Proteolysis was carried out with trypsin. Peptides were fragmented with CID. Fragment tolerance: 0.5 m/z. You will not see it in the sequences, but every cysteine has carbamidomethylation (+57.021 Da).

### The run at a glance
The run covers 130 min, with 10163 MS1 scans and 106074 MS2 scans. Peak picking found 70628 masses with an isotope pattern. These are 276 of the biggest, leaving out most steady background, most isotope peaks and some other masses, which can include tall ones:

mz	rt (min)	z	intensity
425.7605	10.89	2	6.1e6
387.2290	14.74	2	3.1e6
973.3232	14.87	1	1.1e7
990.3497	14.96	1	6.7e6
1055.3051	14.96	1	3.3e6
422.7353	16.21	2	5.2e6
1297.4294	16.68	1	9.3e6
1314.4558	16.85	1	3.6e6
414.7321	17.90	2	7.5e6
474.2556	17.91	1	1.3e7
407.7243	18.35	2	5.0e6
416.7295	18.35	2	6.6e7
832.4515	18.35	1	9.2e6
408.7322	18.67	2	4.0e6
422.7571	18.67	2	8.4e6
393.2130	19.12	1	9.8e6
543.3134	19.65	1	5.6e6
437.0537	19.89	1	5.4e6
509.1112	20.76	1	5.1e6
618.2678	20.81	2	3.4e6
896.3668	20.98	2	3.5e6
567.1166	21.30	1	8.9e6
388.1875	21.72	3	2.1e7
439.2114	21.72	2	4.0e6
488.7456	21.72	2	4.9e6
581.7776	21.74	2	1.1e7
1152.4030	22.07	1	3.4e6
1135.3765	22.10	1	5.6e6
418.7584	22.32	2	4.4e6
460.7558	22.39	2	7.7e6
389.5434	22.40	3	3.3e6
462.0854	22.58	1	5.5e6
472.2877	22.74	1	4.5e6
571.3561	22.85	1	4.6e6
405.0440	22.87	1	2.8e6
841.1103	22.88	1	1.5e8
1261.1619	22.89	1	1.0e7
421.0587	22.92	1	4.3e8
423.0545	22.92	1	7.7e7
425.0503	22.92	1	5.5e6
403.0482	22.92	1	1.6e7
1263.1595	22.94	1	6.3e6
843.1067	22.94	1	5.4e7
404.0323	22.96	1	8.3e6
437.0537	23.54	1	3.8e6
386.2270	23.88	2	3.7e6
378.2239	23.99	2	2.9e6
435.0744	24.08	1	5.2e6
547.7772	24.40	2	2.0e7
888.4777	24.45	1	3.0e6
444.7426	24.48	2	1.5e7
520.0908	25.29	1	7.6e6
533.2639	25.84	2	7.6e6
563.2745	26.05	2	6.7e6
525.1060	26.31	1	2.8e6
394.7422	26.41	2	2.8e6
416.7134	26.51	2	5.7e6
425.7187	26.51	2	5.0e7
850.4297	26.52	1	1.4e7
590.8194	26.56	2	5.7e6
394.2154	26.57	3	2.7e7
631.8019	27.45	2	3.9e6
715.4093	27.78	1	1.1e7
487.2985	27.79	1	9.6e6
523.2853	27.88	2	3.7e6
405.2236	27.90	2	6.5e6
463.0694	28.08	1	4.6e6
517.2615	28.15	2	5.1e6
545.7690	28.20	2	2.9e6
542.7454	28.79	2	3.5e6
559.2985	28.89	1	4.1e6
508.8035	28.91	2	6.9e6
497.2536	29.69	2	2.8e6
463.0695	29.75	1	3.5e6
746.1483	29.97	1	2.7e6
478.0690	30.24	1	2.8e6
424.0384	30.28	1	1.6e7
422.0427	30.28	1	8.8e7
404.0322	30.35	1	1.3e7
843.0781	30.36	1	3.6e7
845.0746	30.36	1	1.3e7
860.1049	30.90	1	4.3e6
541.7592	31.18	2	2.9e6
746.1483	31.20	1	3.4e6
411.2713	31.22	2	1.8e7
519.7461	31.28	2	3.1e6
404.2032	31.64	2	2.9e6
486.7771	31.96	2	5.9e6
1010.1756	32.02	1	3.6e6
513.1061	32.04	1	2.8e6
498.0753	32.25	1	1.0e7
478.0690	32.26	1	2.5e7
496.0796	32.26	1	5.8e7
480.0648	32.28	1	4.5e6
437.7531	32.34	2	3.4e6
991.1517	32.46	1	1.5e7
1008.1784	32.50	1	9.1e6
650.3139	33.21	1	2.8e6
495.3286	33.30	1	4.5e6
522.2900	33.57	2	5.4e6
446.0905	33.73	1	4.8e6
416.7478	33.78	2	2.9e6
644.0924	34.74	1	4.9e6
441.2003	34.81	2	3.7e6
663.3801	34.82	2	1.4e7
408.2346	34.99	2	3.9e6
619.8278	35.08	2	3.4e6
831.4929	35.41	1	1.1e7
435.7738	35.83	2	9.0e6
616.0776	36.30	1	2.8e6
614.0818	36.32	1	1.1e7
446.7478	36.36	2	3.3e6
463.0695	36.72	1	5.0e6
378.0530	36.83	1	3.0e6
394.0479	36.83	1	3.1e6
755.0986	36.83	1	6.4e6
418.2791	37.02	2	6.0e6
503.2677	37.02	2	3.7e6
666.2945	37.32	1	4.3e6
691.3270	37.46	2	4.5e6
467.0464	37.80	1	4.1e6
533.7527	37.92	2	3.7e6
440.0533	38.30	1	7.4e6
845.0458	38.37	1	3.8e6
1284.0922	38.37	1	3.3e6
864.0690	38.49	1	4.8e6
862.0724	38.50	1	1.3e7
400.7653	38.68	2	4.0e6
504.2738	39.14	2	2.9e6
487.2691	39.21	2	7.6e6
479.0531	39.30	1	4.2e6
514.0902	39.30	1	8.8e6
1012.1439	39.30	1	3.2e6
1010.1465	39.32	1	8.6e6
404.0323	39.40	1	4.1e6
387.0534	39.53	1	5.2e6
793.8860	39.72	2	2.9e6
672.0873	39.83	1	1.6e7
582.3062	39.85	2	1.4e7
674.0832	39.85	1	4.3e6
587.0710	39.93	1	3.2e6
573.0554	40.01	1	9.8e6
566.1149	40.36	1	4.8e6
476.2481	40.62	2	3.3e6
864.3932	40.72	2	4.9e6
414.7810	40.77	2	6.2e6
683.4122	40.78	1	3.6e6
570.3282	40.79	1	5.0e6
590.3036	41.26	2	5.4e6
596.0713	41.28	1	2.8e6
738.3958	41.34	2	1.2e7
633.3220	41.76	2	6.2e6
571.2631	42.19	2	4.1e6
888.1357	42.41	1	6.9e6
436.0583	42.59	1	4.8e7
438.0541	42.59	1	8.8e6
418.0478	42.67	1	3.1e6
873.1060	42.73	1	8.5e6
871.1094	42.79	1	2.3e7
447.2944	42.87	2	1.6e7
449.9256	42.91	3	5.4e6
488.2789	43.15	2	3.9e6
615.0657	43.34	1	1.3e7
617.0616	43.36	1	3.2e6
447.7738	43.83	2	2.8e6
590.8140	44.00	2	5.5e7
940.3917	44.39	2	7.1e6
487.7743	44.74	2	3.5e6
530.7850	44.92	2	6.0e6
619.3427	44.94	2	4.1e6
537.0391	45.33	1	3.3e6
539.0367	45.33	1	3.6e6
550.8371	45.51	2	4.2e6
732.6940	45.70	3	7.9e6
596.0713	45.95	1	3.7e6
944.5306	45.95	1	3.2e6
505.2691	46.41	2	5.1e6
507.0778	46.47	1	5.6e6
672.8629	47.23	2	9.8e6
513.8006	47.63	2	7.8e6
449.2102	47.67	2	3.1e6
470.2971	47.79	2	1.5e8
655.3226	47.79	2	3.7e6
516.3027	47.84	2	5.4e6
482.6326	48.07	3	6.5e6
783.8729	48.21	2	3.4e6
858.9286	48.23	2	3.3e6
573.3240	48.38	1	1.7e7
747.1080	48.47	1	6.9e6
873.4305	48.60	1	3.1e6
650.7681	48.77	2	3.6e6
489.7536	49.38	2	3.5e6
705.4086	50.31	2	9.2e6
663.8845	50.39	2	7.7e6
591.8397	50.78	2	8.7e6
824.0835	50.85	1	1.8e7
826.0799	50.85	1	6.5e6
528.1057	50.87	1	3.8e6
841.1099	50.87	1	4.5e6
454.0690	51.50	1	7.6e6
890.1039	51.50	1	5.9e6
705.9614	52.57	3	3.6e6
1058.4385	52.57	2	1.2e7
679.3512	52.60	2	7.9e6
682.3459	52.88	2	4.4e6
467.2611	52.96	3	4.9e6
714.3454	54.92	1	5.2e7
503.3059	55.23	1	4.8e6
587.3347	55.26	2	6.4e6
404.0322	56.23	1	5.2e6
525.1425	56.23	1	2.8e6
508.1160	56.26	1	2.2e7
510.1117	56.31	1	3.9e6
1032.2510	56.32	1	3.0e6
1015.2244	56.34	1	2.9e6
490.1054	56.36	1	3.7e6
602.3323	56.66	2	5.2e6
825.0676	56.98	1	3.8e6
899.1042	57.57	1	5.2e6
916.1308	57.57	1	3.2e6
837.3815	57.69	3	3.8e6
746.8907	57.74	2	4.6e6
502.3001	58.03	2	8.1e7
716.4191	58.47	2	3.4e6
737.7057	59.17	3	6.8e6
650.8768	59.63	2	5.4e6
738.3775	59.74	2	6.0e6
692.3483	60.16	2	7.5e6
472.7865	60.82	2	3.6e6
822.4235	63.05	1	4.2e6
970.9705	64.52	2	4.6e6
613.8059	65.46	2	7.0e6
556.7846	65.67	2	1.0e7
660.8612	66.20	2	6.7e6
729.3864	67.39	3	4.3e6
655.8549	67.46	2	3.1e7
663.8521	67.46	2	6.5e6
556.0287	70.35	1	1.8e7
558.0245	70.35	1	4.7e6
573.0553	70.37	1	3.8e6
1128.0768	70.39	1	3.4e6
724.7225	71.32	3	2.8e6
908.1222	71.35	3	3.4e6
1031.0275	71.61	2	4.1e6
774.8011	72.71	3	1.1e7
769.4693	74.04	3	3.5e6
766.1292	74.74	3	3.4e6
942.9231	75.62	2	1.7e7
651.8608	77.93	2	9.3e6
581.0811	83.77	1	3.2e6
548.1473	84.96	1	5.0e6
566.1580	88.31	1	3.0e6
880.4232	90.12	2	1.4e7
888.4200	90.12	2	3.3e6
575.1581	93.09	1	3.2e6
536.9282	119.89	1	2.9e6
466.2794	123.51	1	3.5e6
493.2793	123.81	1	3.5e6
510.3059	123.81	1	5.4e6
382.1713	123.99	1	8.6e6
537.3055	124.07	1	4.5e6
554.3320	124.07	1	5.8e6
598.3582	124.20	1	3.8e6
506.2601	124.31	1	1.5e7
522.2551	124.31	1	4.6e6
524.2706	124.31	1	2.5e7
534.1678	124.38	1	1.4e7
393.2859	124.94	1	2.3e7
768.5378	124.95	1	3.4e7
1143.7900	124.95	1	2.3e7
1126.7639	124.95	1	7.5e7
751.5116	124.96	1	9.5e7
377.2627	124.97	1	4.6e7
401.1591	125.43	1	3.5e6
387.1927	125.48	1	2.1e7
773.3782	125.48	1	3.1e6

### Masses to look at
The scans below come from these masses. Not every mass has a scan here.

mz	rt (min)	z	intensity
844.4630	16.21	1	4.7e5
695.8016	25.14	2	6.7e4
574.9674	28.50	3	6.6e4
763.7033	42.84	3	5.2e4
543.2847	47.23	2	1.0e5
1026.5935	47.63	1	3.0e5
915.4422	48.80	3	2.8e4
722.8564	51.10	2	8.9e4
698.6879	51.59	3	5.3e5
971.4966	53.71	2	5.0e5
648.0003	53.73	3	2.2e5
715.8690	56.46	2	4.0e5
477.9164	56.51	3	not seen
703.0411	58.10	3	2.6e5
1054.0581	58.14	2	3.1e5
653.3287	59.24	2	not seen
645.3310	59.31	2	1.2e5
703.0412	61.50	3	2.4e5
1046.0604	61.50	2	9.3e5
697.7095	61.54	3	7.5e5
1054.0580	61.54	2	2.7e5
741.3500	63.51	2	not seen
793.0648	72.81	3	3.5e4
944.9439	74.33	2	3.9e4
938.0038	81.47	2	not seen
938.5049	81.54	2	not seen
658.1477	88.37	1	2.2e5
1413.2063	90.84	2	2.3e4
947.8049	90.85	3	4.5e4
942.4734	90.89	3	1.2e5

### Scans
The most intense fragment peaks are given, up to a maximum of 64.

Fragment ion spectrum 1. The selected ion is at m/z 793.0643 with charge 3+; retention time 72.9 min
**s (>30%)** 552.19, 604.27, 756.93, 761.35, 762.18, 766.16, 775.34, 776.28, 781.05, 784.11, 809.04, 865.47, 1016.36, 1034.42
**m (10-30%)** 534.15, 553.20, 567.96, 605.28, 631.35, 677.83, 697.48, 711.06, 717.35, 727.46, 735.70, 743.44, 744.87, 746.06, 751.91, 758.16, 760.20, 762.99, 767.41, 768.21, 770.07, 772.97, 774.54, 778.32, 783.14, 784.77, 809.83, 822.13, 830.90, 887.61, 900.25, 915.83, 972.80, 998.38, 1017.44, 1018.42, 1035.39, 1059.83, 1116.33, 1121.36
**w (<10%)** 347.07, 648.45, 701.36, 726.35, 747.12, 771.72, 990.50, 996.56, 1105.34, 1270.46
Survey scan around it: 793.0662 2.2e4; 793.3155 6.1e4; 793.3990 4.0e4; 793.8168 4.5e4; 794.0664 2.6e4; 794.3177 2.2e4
What each peak is:
347.07  y3
604.27  y6
717.35  y7
760.20  y15^2+
809.04  y16^2+
865.47  y17^2+
990.50  y19^2+
648.45  b6
761.35  b7
1116.33  b11
774.54  b15^2+
830.90  b16^2+
887.61  b17^2+
915.83  b18^2+
972.80  b19^2+
1016.36  b20^2+
631.35  y12^2+ or b6-NH3
605.28  y6 13C
762.18  b7 13C
Possible identities:
- SPNVSYIPSGNN[+0.9840]GQMLLGLSTAR, 0.75
- SPNVSYIPSGN[+0.9840]NGQMLLGLSTAR, 0.05
Positional isomers that this scan does not fully resolve.

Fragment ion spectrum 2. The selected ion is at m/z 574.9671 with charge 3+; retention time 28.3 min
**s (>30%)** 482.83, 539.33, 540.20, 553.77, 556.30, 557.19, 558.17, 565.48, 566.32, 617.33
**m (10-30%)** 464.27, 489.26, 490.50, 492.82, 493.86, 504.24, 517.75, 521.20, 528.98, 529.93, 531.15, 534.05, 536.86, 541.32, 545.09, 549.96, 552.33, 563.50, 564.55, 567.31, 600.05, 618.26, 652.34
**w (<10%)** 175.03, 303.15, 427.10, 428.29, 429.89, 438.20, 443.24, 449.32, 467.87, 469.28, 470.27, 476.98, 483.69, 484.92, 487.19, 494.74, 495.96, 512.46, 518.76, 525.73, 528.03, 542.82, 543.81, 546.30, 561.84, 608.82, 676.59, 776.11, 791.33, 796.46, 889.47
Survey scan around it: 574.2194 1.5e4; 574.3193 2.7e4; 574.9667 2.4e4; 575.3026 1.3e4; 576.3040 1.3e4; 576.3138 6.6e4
What each peak is:
175.03  y1
303.15  y2
489.26  y4
617.33  y5
464.27  y8^2+
492.82  y9^2+
539.33  b5
652.34  b6
796.46  b8
504.24  b10^2+
553.77  b11^2+
521.20  b5-H2O
438.20  b9-H2O^2+
608.82  b12-H2O^2+
540.20  b5 13C
618.26  y5 13C
Possible identities:
- VSQHSISGPNVQSVQR, 0.99

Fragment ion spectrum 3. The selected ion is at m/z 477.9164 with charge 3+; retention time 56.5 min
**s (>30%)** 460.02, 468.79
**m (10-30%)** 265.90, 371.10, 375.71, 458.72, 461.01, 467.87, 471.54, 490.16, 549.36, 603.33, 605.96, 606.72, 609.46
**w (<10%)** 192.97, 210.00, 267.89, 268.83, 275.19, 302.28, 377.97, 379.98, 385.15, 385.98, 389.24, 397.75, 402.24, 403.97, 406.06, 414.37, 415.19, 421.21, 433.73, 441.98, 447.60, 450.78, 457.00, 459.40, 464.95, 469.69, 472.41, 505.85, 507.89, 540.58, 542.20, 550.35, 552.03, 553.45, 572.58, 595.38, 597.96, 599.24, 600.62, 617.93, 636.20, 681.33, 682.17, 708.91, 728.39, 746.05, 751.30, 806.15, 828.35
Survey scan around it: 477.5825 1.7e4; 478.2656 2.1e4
What each peak is:
275.19  y2
389.24  y3
490.16  y4
603.33  y5
375.71  y6^2+
505.85  y8^2+
549.36  y9^2+
605.96  y10^2+
421.21  b4
681.33  b6
828.35  b7
371.10  y3-H2O
682.17  b6 13C
Possible identities:
- GYISPYFITNQK at M+1, 0.99

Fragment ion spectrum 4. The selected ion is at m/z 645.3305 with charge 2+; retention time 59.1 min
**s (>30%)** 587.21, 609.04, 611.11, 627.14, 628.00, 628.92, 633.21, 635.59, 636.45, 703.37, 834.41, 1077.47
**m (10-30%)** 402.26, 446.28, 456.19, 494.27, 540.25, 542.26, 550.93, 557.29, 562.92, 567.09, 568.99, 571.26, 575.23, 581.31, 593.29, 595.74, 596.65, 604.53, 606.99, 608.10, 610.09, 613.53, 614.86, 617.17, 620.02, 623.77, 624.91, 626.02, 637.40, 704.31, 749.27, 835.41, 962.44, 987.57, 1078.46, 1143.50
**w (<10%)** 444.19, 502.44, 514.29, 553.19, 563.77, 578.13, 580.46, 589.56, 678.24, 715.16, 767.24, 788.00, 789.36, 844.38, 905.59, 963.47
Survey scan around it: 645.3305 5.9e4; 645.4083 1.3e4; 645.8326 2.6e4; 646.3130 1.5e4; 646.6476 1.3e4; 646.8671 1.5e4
What each peak is:
446.28  y3
575.23  y4
703.37  y6
834.41  y7
962.44  y9
1077.47  y10
595.74  y11^2+
456.19  b5
587.21  b6
844.38  b9
1143.50  b11
557.29  y4-H2O
636.45  prec-H2O^2+
704.31  y6 13C
835.41  y7 13C
963.47  y9 13C
1078.46  y10 13C
Possible identities:
- VIDGAMGAEWLK, 0.99

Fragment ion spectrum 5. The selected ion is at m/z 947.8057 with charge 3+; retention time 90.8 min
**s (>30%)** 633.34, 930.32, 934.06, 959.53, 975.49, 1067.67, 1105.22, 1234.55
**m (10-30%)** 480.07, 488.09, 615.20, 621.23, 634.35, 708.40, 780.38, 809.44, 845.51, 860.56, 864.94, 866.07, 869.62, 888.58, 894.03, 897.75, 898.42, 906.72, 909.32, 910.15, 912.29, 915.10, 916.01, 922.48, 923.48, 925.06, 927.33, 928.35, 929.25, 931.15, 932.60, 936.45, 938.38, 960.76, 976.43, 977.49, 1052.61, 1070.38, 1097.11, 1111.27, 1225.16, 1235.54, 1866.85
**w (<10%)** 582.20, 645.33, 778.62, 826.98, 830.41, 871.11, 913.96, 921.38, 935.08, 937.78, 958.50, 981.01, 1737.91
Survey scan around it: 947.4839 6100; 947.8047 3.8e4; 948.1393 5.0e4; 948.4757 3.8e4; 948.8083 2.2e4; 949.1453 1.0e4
What each peak is:
621.23  y5
708.40  y6
975.49  y9
894.03  y16^2+
1105.22  y20^2+
633.34  b6
845.51  b8
958.50  b9
1737.91  b16
869.62  b16^2+
1866.85  b17
934.06  b17^2+
1067.67  b20^2+
1111.27  b21^2+
925.06  b17-H2O^2+
634.35  b6 13C
976.43  y9 13C
Possible identities:
- VATFTLPDLPYDYGALEPAVSGEIM[+15.9949]R, 0.90

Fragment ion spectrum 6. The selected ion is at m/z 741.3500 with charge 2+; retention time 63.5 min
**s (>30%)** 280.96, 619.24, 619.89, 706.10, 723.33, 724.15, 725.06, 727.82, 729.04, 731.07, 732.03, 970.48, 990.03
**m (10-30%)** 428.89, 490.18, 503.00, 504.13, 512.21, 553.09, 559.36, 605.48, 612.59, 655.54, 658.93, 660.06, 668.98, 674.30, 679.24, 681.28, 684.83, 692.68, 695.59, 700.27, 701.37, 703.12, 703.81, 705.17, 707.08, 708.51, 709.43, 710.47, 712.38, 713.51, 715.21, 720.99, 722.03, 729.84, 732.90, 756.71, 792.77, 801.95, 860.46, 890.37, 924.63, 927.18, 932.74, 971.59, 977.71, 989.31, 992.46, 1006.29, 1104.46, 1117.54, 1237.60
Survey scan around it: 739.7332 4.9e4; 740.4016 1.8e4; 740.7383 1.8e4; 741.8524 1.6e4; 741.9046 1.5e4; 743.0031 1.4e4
What each peak is:
490.18  y4
674.30  y6
890.37  y8
1237.60  y11
619.24  y11^2+
679.24  b6
992.46  b9
732.03  prec-H2O^2+
Possible identities:
- DEPYSSEAIALMR, 0.90

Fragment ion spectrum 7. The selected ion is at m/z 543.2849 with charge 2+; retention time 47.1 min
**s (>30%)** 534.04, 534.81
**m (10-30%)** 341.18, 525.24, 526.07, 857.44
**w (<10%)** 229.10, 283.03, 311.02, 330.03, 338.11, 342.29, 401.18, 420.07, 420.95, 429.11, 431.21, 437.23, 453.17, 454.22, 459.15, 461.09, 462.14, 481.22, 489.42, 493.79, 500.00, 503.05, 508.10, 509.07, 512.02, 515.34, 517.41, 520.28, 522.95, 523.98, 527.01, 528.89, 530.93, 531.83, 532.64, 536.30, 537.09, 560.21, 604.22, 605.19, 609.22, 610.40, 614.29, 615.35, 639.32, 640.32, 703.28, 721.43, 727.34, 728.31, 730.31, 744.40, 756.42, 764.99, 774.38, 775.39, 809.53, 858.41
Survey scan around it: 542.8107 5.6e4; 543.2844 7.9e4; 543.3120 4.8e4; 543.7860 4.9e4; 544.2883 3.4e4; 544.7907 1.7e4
What each peak is:
338.11  y2
437.23  y3
508.10  y4
609.22  y5
756.42  y6
857.44  y7
229.10  b2
330.03  b3
459.15  b4-H2O
560.21  b5-H2O
730.31  b7-H2O
534.04  prec-H2O^2+
509.07  y4 13C
610.40  y5 13C
858.41  y7 13C
Possible identities:
- LDTFTAVYR, 0.99

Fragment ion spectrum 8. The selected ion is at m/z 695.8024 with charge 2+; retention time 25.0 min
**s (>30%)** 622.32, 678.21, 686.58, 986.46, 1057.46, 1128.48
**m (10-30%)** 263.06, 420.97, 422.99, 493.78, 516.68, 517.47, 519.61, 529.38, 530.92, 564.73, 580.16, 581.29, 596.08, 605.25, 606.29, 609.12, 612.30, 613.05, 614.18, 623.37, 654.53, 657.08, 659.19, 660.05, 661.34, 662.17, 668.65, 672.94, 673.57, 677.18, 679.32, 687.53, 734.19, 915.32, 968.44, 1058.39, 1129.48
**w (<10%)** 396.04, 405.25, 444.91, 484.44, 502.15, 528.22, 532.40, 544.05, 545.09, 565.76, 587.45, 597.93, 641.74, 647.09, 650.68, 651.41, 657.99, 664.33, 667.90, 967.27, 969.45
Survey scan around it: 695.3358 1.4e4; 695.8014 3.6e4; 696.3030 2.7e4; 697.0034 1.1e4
What each peak is:
263.06  y2
405.25  y4
605.25  y6
734.19  y7
528.22  b6
915.32  b9
986.46  b10
1057.46  b11
1128.48  b12
622.32  b13^2+
968.44  b10-H2O
686.58  prec-H2O^2+
969.45  b10-H2O 13C
1058.39  b11 13C
1129.48  b12 13C
Possible identities:
- KAAADAEEEAAADE, 0.99

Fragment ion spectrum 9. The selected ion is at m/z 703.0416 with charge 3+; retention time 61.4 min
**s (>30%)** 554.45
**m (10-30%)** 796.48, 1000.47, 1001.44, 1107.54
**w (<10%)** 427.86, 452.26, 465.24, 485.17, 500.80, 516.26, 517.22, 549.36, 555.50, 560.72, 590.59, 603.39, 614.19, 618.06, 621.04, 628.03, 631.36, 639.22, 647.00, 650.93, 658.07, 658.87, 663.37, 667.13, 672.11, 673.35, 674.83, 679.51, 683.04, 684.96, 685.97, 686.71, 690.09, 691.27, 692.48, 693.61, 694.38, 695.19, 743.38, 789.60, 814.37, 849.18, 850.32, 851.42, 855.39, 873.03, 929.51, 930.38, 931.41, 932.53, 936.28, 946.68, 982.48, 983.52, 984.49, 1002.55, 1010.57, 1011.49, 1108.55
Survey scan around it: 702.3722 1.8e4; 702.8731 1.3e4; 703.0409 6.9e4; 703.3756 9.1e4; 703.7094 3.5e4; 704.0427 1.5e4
What each peak is:
743.38  y7
814.37  y8
1010.57  y10
1107.54  y11
554.45  y11^2+
647.00  y14^2+
796.48  y17^2+
516.26  b5
929.51  b10
1000.47  b11
500.80  b11^2+
549.36  b12^2+
683.04  b15^2+
982.48  b11-H2O
517.22  b5 13C
930.38  b10 13C
983.52  b11-H2O 13C
1001.44  b11 13C
1011.49  y10 13C
1108.55  y11 13C
Possible identities:
- VM[+15.9949]VGLPTTGGAPPVAPVEEAAK, 0.90

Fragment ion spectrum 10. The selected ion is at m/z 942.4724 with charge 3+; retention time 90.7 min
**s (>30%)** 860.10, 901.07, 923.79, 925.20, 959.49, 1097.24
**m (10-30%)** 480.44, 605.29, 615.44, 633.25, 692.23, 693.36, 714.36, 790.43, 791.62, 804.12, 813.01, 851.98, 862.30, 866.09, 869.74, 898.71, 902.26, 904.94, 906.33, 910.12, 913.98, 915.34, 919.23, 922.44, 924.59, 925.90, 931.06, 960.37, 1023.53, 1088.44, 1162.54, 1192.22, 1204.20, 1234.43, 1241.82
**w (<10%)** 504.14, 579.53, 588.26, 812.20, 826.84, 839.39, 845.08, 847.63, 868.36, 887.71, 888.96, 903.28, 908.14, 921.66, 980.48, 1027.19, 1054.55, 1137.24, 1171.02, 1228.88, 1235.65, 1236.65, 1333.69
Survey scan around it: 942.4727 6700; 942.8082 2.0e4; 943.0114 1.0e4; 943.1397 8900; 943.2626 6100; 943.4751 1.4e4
Compared with scan 5, the neutral mass is about 16.00 Da lighter. Recurring here: that scan's b6. Moved by the same mass, divided by the ion's charge: that scan's y5 to 605.29, y6 to 692.23, y9 to 959.49, y20^2+ to 1097.24.
What each peak is:
605.29  y5
692.23  y6
862.30  y8
959.49  y9
1088.44  y10
1097.24  y20^2+
633.25  b6
1333.69  b12
813.01  b15^2+
925.20  b17-H2O^2+
1204.20  y22^2+ or b23^2+
960.37  y9 13C
Possible identities:
- VATFTLPDLPYDYGALEPAVSGEIMR, 0.90

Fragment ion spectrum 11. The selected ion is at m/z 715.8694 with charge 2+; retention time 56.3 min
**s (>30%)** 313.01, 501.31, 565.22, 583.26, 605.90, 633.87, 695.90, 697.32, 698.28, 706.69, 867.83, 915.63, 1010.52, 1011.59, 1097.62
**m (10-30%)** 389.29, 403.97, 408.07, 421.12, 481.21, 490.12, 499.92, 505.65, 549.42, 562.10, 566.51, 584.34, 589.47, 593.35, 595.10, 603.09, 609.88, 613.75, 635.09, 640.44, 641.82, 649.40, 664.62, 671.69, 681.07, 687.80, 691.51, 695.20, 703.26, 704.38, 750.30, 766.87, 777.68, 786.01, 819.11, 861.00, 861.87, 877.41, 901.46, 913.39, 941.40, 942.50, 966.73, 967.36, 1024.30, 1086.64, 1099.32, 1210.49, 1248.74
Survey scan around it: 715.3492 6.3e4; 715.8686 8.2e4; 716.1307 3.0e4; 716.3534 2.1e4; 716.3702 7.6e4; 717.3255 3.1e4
What each peak is:
389.29  y3
490.12  y4
603.09  y5
750.30  y6
913.39  y7
1010.52  y8
1097.62  y9
549.42  y9^2+
1210.49  y10
605.90  y10^2+
421.12  b4
681.07  b6
941.40  b8
706.69  prec-H2O^2+
1011.59  y8 13C
Possible identities:
- GYISPYFITNQK, 0.99

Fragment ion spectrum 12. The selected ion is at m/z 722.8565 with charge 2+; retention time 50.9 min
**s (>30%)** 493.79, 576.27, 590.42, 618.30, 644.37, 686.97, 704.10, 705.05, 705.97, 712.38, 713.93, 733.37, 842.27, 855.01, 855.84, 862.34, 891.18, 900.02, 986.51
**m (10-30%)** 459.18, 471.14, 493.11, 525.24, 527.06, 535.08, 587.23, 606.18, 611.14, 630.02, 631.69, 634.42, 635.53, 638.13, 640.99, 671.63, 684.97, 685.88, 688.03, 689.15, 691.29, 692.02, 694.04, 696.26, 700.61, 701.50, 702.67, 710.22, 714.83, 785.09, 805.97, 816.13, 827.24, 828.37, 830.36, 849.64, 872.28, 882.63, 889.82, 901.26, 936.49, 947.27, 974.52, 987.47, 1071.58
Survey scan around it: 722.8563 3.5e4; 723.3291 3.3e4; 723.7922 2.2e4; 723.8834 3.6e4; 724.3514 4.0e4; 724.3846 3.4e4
What each peak is:
618.30  y5
733.37  y6
986.51  y9
493.79  y9^2+
459.18  b4
712.38  b7
827.24  b8
1071.58  b10
713.93  prec-H2O^2+
828.37  b8 13C
987.47  y9 13C
Possible identities:
- LTDEPGVDPFAQR, 0.90

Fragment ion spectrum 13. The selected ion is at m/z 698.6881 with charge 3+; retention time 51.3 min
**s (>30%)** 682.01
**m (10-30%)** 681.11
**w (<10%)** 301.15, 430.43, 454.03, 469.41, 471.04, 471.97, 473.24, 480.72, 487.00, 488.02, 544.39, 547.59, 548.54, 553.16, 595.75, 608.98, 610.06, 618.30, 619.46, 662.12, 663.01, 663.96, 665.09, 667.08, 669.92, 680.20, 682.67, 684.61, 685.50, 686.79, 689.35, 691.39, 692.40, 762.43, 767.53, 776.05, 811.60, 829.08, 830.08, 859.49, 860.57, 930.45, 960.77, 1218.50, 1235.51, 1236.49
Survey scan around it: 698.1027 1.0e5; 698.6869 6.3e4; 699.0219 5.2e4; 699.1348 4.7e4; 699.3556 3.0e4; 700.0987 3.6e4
What each peak is:
859.49  y8
430.43  y8^2+
618.30  b11^2+
667.08  b12^2+
811.60  b15^2+
860.57  y8 13C
Possible identities:
- FSSQIKDEEGNPAFAIVNK, 0.90

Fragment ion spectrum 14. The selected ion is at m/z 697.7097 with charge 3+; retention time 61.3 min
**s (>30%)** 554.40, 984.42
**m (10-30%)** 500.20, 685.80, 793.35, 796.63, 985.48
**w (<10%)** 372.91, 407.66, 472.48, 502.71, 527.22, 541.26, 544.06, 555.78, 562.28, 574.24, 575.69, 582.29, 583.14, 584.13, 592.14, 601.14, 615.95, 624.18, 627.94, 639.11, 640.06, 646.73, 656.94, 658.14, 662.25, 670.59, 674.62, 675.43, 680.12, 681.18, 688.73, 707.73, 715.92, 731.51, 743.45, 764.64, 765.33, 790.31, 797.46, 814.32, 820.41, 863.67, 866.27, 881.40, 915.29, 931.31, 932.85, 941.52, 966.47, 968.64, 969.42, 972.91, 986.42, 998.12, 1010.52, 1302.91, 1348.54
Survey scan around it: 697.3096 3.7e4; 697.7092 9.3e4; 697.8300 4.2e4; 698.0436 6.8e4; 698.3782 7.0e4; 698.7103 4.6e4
Against scan 9, the neutral mass is about 16.00 Da lighter. Recurring here: that scan's y7, y8, y10, y11^2+, y14^2+ and y17^2+. Moved by the same mass, divided by the ion's charge: that scan's b5 to 500.20, b11 to 984.42, b12^2+ to 541.26.
What each peak is:
743.45  y7
814.32  y8
407.66  y8^2+
1010.52  y10
554.40  y11^2+
646.73  y14^2+
796.63  y17^2+
881.40  y19^2+
500.20  b5
984.42  b11
541.26  b12^2+
972.91  b21^2+
966.47  b11-H2O
688.73  y15-NH3^2+ or y15-H2O^2+
985.48  b11 13C
Possible identities:
- VMVGLPTTGGAPPVAPVEEAAK, 0.90

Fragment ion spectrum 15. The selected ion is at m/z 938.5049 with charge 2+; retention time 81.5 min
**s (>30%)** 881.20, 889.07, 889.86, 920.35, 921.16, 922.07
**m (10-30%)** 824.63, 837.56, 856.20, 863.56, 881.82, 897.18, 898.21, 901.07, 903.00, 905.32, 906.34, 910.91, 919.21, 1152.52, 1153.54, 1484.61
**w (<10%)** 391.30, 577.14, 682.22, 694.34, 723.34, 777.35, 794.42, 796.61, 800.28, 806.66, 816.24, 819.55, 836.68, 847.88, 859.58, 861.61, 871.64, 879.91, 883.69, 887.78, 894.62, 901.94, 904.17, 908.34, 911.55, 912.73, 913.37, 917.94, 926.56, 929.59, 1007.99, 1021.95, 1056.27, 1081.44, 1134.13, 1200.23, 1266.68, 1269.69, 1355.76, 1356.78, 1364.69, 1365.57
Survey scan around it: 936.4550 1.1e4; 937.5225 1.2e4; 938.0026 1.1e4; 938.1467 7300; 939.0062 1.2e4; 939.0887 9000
What each peak is:
391.30  y3
577.14  y5
861.61  y8
1152.52  y11
1364.69  y13
837.56  y16^2+
881.20  y17^2+
723.34  b7
1355.76  b14
1484.61  b15
1153.54  y11 13C
1356.78  b14 13C
1365.57  y13 13C
Possible identities:
- NSPLVVLSGFNGLGEPFK at M+1, 0.30

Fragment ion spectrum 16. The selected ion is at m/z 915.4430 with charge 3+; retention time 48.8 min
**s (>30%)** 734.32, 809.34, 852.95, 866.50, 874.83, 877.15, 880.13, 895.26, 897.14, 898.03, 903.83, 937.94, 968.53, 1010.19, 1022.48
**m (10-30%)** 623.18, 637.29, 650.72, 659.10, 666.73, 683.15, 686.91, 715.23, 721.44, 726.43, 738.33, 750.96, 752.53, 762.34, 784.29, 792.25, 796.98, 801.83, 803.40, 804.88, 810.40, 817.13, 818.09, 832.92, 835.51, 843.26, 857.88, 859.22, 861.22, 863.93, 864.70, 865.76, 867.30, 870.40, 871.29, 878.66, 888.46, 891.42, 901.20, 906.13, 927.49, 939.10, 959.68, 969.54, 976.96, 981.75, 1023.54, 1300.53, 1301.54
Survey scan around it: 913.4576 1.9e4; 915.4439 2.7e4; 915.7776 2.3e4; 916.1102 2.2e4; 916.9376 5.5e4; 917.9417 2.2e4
What each peak is:
623.18  y6
738.33  y7
809.34  y8
1022.48  y10
861.22  y17^2+
937.94  y19^2+
981.75  y20^2+
1010.19  y21^2+
726.43  b8
870.40  b10
927.49  b11
968.53  b21^2+
891.42  y9-NH3
637.29  b7-H2O
852.95  b19-H2O^2+
810.40  y8 13C
1023.54  y10 13C
Possible identities:
- ALAAQEAAGSGPPTQGTTINVADSSGNMK, 0.90

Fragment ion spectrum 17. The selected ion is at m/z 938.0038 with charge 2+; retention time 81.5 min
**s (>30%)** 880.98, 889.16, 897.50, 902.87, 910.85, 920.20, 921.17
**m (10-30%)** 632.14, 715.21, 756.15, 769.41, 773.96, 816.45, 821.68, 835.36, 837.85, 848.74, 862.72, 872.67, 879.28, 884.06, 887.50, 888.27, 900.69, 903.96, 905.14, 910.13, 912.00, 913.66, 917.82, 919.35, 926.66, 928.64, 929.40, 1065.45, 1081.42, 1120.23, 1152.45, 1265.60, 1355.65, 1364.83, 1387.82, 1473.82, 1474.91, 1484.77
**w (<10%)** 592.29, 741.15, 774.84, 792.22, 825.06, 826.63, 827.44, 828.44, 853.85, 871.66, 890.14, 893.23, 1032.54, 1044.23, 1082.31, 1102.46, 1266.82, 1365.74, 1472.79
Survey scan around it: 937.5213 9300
What each peak is:
1065.45  y10
1152.45  y11
1265.60  y12
1364.83  y13
880.98  y17^2+
1355.65  b14
1484.77  b15
592.29  b6-H2O
1365.74  y13 13C
Possible identities:
- NSPLVVLSGFNGLGEPFK, 0.90

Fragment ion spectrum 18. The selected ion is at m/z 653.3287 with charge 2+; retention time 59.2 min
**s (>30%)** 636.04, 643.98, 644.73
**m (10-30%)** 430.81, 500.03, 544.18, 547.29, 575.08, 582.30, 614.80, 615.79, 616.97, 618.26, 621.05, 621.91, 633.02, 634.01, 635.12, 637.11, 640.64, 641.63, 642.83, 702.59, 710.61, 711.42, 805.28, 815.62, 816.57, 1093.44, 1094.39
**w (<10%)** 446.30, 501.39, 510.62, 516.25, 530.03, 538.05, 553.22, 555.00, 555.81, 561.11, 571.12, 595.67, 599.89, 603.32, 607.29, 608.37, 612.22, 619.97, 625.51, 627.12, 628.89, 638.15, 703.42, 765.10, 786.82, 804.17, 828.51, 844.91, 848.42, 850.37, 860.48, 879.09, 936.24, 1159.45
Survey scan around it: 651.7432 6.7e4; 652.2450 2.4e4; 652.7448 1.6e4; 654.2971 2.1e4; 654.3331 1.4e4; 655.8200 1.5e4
Against scan 4, this peptide measures about 16.00 Da heavier. The peaks in common include scan 4's y3. Shifted by that mass: scan 4's b6 to 603.32, b9 to 860.48, b11 to 1159.45, y7 to 850.37, y10 to 1093.44.
What each peak is:
446.30  y3
850.37  y7
1093.44  y10
547.29  y10^2+
603.32  b6
860.48  b9
1159.45  b11
643.98  prec-H2O^2+
1094.39  y10 13C
Possible identities:
- VIDGAM[+15.9949]GAEWLK, 0.99

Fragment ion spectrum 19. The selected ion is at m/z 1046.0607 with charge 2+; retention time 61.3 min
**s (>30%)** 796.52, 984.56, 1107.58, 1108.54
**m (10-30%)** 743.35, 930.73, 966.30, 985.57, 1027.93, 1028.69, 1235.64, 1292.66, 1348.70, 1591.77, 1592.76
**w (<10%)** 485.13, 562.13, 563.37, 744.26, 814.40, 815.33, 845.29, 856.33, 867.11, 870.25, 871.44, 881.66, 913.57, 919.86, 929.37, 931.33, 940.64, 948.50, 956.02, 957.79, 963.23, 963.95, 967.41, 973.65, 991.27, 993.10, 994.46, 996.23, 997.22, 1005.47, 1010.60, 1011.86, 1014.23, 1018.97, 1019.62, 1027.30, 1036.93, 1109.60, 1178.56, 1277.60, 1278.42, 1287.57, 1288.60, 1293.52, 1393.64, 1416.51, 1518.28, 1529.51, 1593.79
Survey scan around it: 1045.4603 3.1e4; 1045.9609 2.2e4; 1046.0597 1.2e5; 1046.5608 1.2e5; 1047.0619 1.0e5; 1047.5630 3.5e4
The same neutral mass as scan 14, at another charge and at about the same time. The peaks in common include that scan's b11, y7, y8, y10, y17^2+ and y19^2+.
What each peak is:
743.35  y7
814.40  y8
1010.60  y10
1107.58  y11
1235.64  y13
1292.66  y14
1393.64  y15
1591.77  y17
796.52  y17^2+
881.66  y19^2+
856.33  b9
984.56  b11
1277.60  b14
1348.70  b15
744.26  y7 13C
985.57  b11 13C
1108.54  y11 13C
1278.42  b14 13C
1293.52  y14 13C
1592.76  y17 13C
Possible identities:
- VMVGLPTTGGAPPVAPVEEAAK, 0.99

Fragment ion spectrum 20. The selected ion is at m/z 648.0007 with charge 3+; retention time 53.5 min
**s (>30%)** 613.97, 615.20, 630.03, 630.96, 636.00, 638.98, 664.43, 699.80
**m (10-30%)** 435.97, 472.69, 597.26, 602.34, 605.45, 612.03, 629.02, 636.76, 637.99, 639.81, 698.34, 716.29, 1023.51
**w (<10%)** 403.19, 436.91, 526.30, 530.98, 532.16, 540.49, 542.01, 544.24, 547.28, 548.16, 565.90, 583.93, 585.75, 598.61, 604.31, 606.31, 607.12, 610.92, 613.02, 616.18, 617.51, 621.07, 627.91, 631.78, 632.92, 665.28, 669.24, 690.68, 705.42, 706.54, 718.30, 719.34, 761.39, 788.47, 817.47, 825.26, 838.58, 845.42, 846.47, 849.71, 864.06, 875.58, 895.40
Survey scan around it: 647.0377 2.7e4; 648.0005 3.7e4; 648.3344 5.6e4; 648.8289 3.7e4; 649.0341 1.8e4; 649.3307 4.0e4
What each peak is:
403.19  y3
602.34  y5
845.42  y7
472.69  y8^2+
613.97  y11^2+
664.43  y12^2+
699.80  y13^2+
544.24  b5
716.29  b7
435.97  b9^2+
607.12  b12^2+
706.54  b14^2+
526.30  b5-H2O
597.26  b6-H2O
698.34  b7-H2O
846.47  y7 13C
Possible identities:
- ELTSLATPGQVDQAQLDR, 0.90

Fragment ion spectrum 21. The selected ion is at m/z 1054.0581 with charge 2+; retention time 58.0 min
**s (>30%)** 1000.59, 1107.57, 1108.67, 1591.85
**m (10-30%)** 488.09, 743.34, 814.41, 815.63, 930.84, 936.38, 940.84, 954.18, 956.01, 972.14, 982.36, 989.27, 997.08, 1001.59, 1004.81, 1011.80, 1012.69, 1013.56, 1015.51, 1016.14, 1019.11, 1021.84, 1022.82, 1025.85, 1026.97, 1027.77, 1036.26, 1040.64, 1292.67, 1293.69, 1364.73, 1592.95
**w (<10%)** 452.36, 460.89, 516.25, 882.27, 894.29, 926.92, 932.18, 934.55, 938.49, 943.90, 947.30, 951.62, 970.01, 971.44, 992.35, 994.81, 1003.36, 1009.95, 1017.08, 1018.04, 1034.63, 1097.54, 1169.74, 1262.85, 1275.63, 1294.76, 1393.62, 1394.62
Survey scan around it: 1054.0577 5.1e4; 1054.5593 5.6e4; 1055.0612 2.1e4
The same neutral mass as scan 9, at another charge, but 3 min earlier. Shared peaks include scan 9's b5, b11, y7, y8 and y11.
What each peak is:
743.34  y7
814.41  y8
1107.57  y11
1292.67  y14
1393.62  y15
1591.85  y17
1004.81  y21^2+
516.25  b5
1000.59  b11
1097.54  b12
1293.69  b14
1364.73  b15
1001.59  b11 13C
1108.67  y11 13C
1294.76  b14 13C
1394.62  y15 13C
1592.95  y17 13C
Possible identities:
- VM[+15.9949]VGLPTTGGAPPVAPVEEAAK, 0.90

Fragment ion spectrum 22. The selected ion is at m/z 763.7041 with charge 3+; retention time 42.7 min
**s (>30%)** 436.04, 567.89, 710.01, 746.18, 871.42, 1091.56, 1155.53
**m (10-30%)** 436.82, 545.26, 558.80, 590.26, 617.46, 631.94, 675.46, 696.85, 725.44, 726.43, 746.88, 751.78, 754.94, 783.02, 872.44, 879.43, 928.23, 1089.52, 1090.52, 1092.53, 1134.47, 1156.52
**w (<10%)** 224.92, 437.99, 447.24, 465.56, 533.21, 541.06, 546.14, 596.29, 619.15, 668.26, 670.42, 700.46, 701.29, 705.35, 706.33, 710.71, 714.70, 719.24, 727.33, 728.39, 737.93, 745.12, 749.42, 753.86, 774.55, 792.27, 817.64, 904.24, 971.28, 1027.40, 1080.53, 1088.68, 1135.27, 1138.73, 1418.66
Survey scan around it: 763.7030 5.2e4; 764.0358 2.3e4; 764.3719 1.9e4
What each peak is:
436.04  y4
533.21  y5
590.26  y6
705.35  y7
792.27  y8
879.43  y9
1134.47  y12
567.89  y12^2+
631.94  y13^2+
675.46  y14^2+
783.02  y16^2+
1088.68  y21^2+
596.29  b5
725.44  b6
1027.40  b9
1155.53  b10
670.42  b12^2+
706.33  b13^2+
749.42  b14^2+
558.80  y12-H2O^2+
696.85  b13-H2O^2+
726.43  b6 13C
1135.27  y12 13C
1156.52  b10 13C
Possible identities:
- LLQQLESQSQPSASSDGPSSSR, 0.99

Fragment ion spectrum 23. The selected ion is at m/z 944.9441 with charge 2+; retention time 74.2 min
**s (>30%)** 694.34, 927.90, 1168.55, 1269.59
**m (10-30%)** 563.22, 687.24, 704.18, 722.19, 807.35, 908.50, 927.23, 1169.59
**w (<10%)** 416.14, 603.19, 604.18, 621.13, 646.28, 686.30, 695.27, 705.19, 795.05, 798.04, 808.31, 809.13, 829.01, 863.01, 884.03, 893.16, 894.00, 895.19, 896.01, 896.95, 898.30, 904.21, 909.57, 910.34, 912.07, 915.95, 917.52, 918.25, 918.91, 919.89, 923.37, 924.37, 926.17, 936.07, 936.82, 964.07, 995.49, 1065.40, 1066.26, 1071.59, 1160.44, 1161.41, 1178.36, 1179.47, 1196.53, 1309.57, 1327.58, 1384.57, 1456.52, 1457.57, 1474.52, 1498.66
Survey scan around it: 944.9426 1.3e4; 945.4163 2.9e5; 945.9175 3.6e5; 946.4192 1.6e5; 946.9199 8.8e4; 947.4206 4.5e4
What each peak is:
908.50  y7
995.49  y8
795.05  y15^2+
563.22  y9-H2O^2+ or y9-NH3^2+
936.07  prec-H2O^2+
909.57  y7 13C
Possible identities:
- NSVSGSGGTFSFDNLFPR, 0.60

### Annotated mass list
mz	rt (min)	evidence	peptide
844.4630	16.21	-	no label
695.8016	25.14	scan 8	KAAADAEEEAAADE
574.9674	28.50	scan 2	VSQHSISGPNVQSVQR
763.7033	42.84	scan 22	LLQQLESQSQPSASSDGPSSSR
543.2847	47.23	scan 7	LDTFTAVYR
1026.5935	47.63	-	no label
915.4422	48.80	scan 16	ALAAQEAAGSGPPTQGTTINVADSSGNMK
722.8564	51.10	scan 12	LTDEPGVDPFAQR
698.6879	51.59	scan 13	FSSQIKDEEGNPAFAIVNK
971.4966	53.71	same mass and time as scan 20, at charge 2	ELTSLATPGQVDQAQLDR
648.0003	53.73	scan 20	ELTSLATPGQVDQAQLDR
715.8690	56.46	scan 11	GYISPYFITNQK
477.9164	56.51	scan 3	GYISPYFITNQK at M+1
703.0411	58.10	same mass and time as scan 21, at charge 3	VM[+15.9949]VGLPTTGGAPPVAPVEEAAK
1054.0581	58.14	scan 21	VM[+15.9949]VGLPTTGGAPPVAPVEEAAK
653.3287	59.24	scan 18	VIDGAM[+15.9949]GAEWLK
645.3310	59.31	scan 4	VIDGAMGAEWLK
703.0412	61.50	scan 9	VM[+15.9949]VGLPTTGGAPPVAPVEEAAK
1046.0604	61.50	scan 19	VMVGLPTTGGAPPVAPVEEAAK
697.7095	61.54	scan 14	VMVGLPTTGGAPPVAPVEEAAK
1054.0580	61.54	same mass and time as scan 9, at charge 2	VM[+15.9949]VGLPTTGGAPPVAPVEEAAK
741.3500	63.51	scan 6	DEPYSSEAIALMR
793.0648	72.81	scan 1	SPNVSYIPSGNN[+0.9840]GQMLLGLSTAR (uncertain)
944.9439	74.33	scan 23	NSVSGSGGTFSFDNLFPR (uncertain)
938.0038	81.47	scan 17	NSPLVVLSGFNGLGEPFK
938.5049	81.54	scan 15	NSPLVVLSGFNGLGEPFK at M+1 (only a guess)
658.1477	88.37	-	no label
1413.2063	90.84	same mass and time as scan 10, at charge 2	VATFTLPDLPYDYGALEPAVSGEIMR
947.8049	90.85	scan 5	VATFTLPDLPYDYGALEPAVSGEIM[+15.9949]R
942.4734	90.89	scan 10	VATFTLPDLPYDYGALEPAVSGEIMR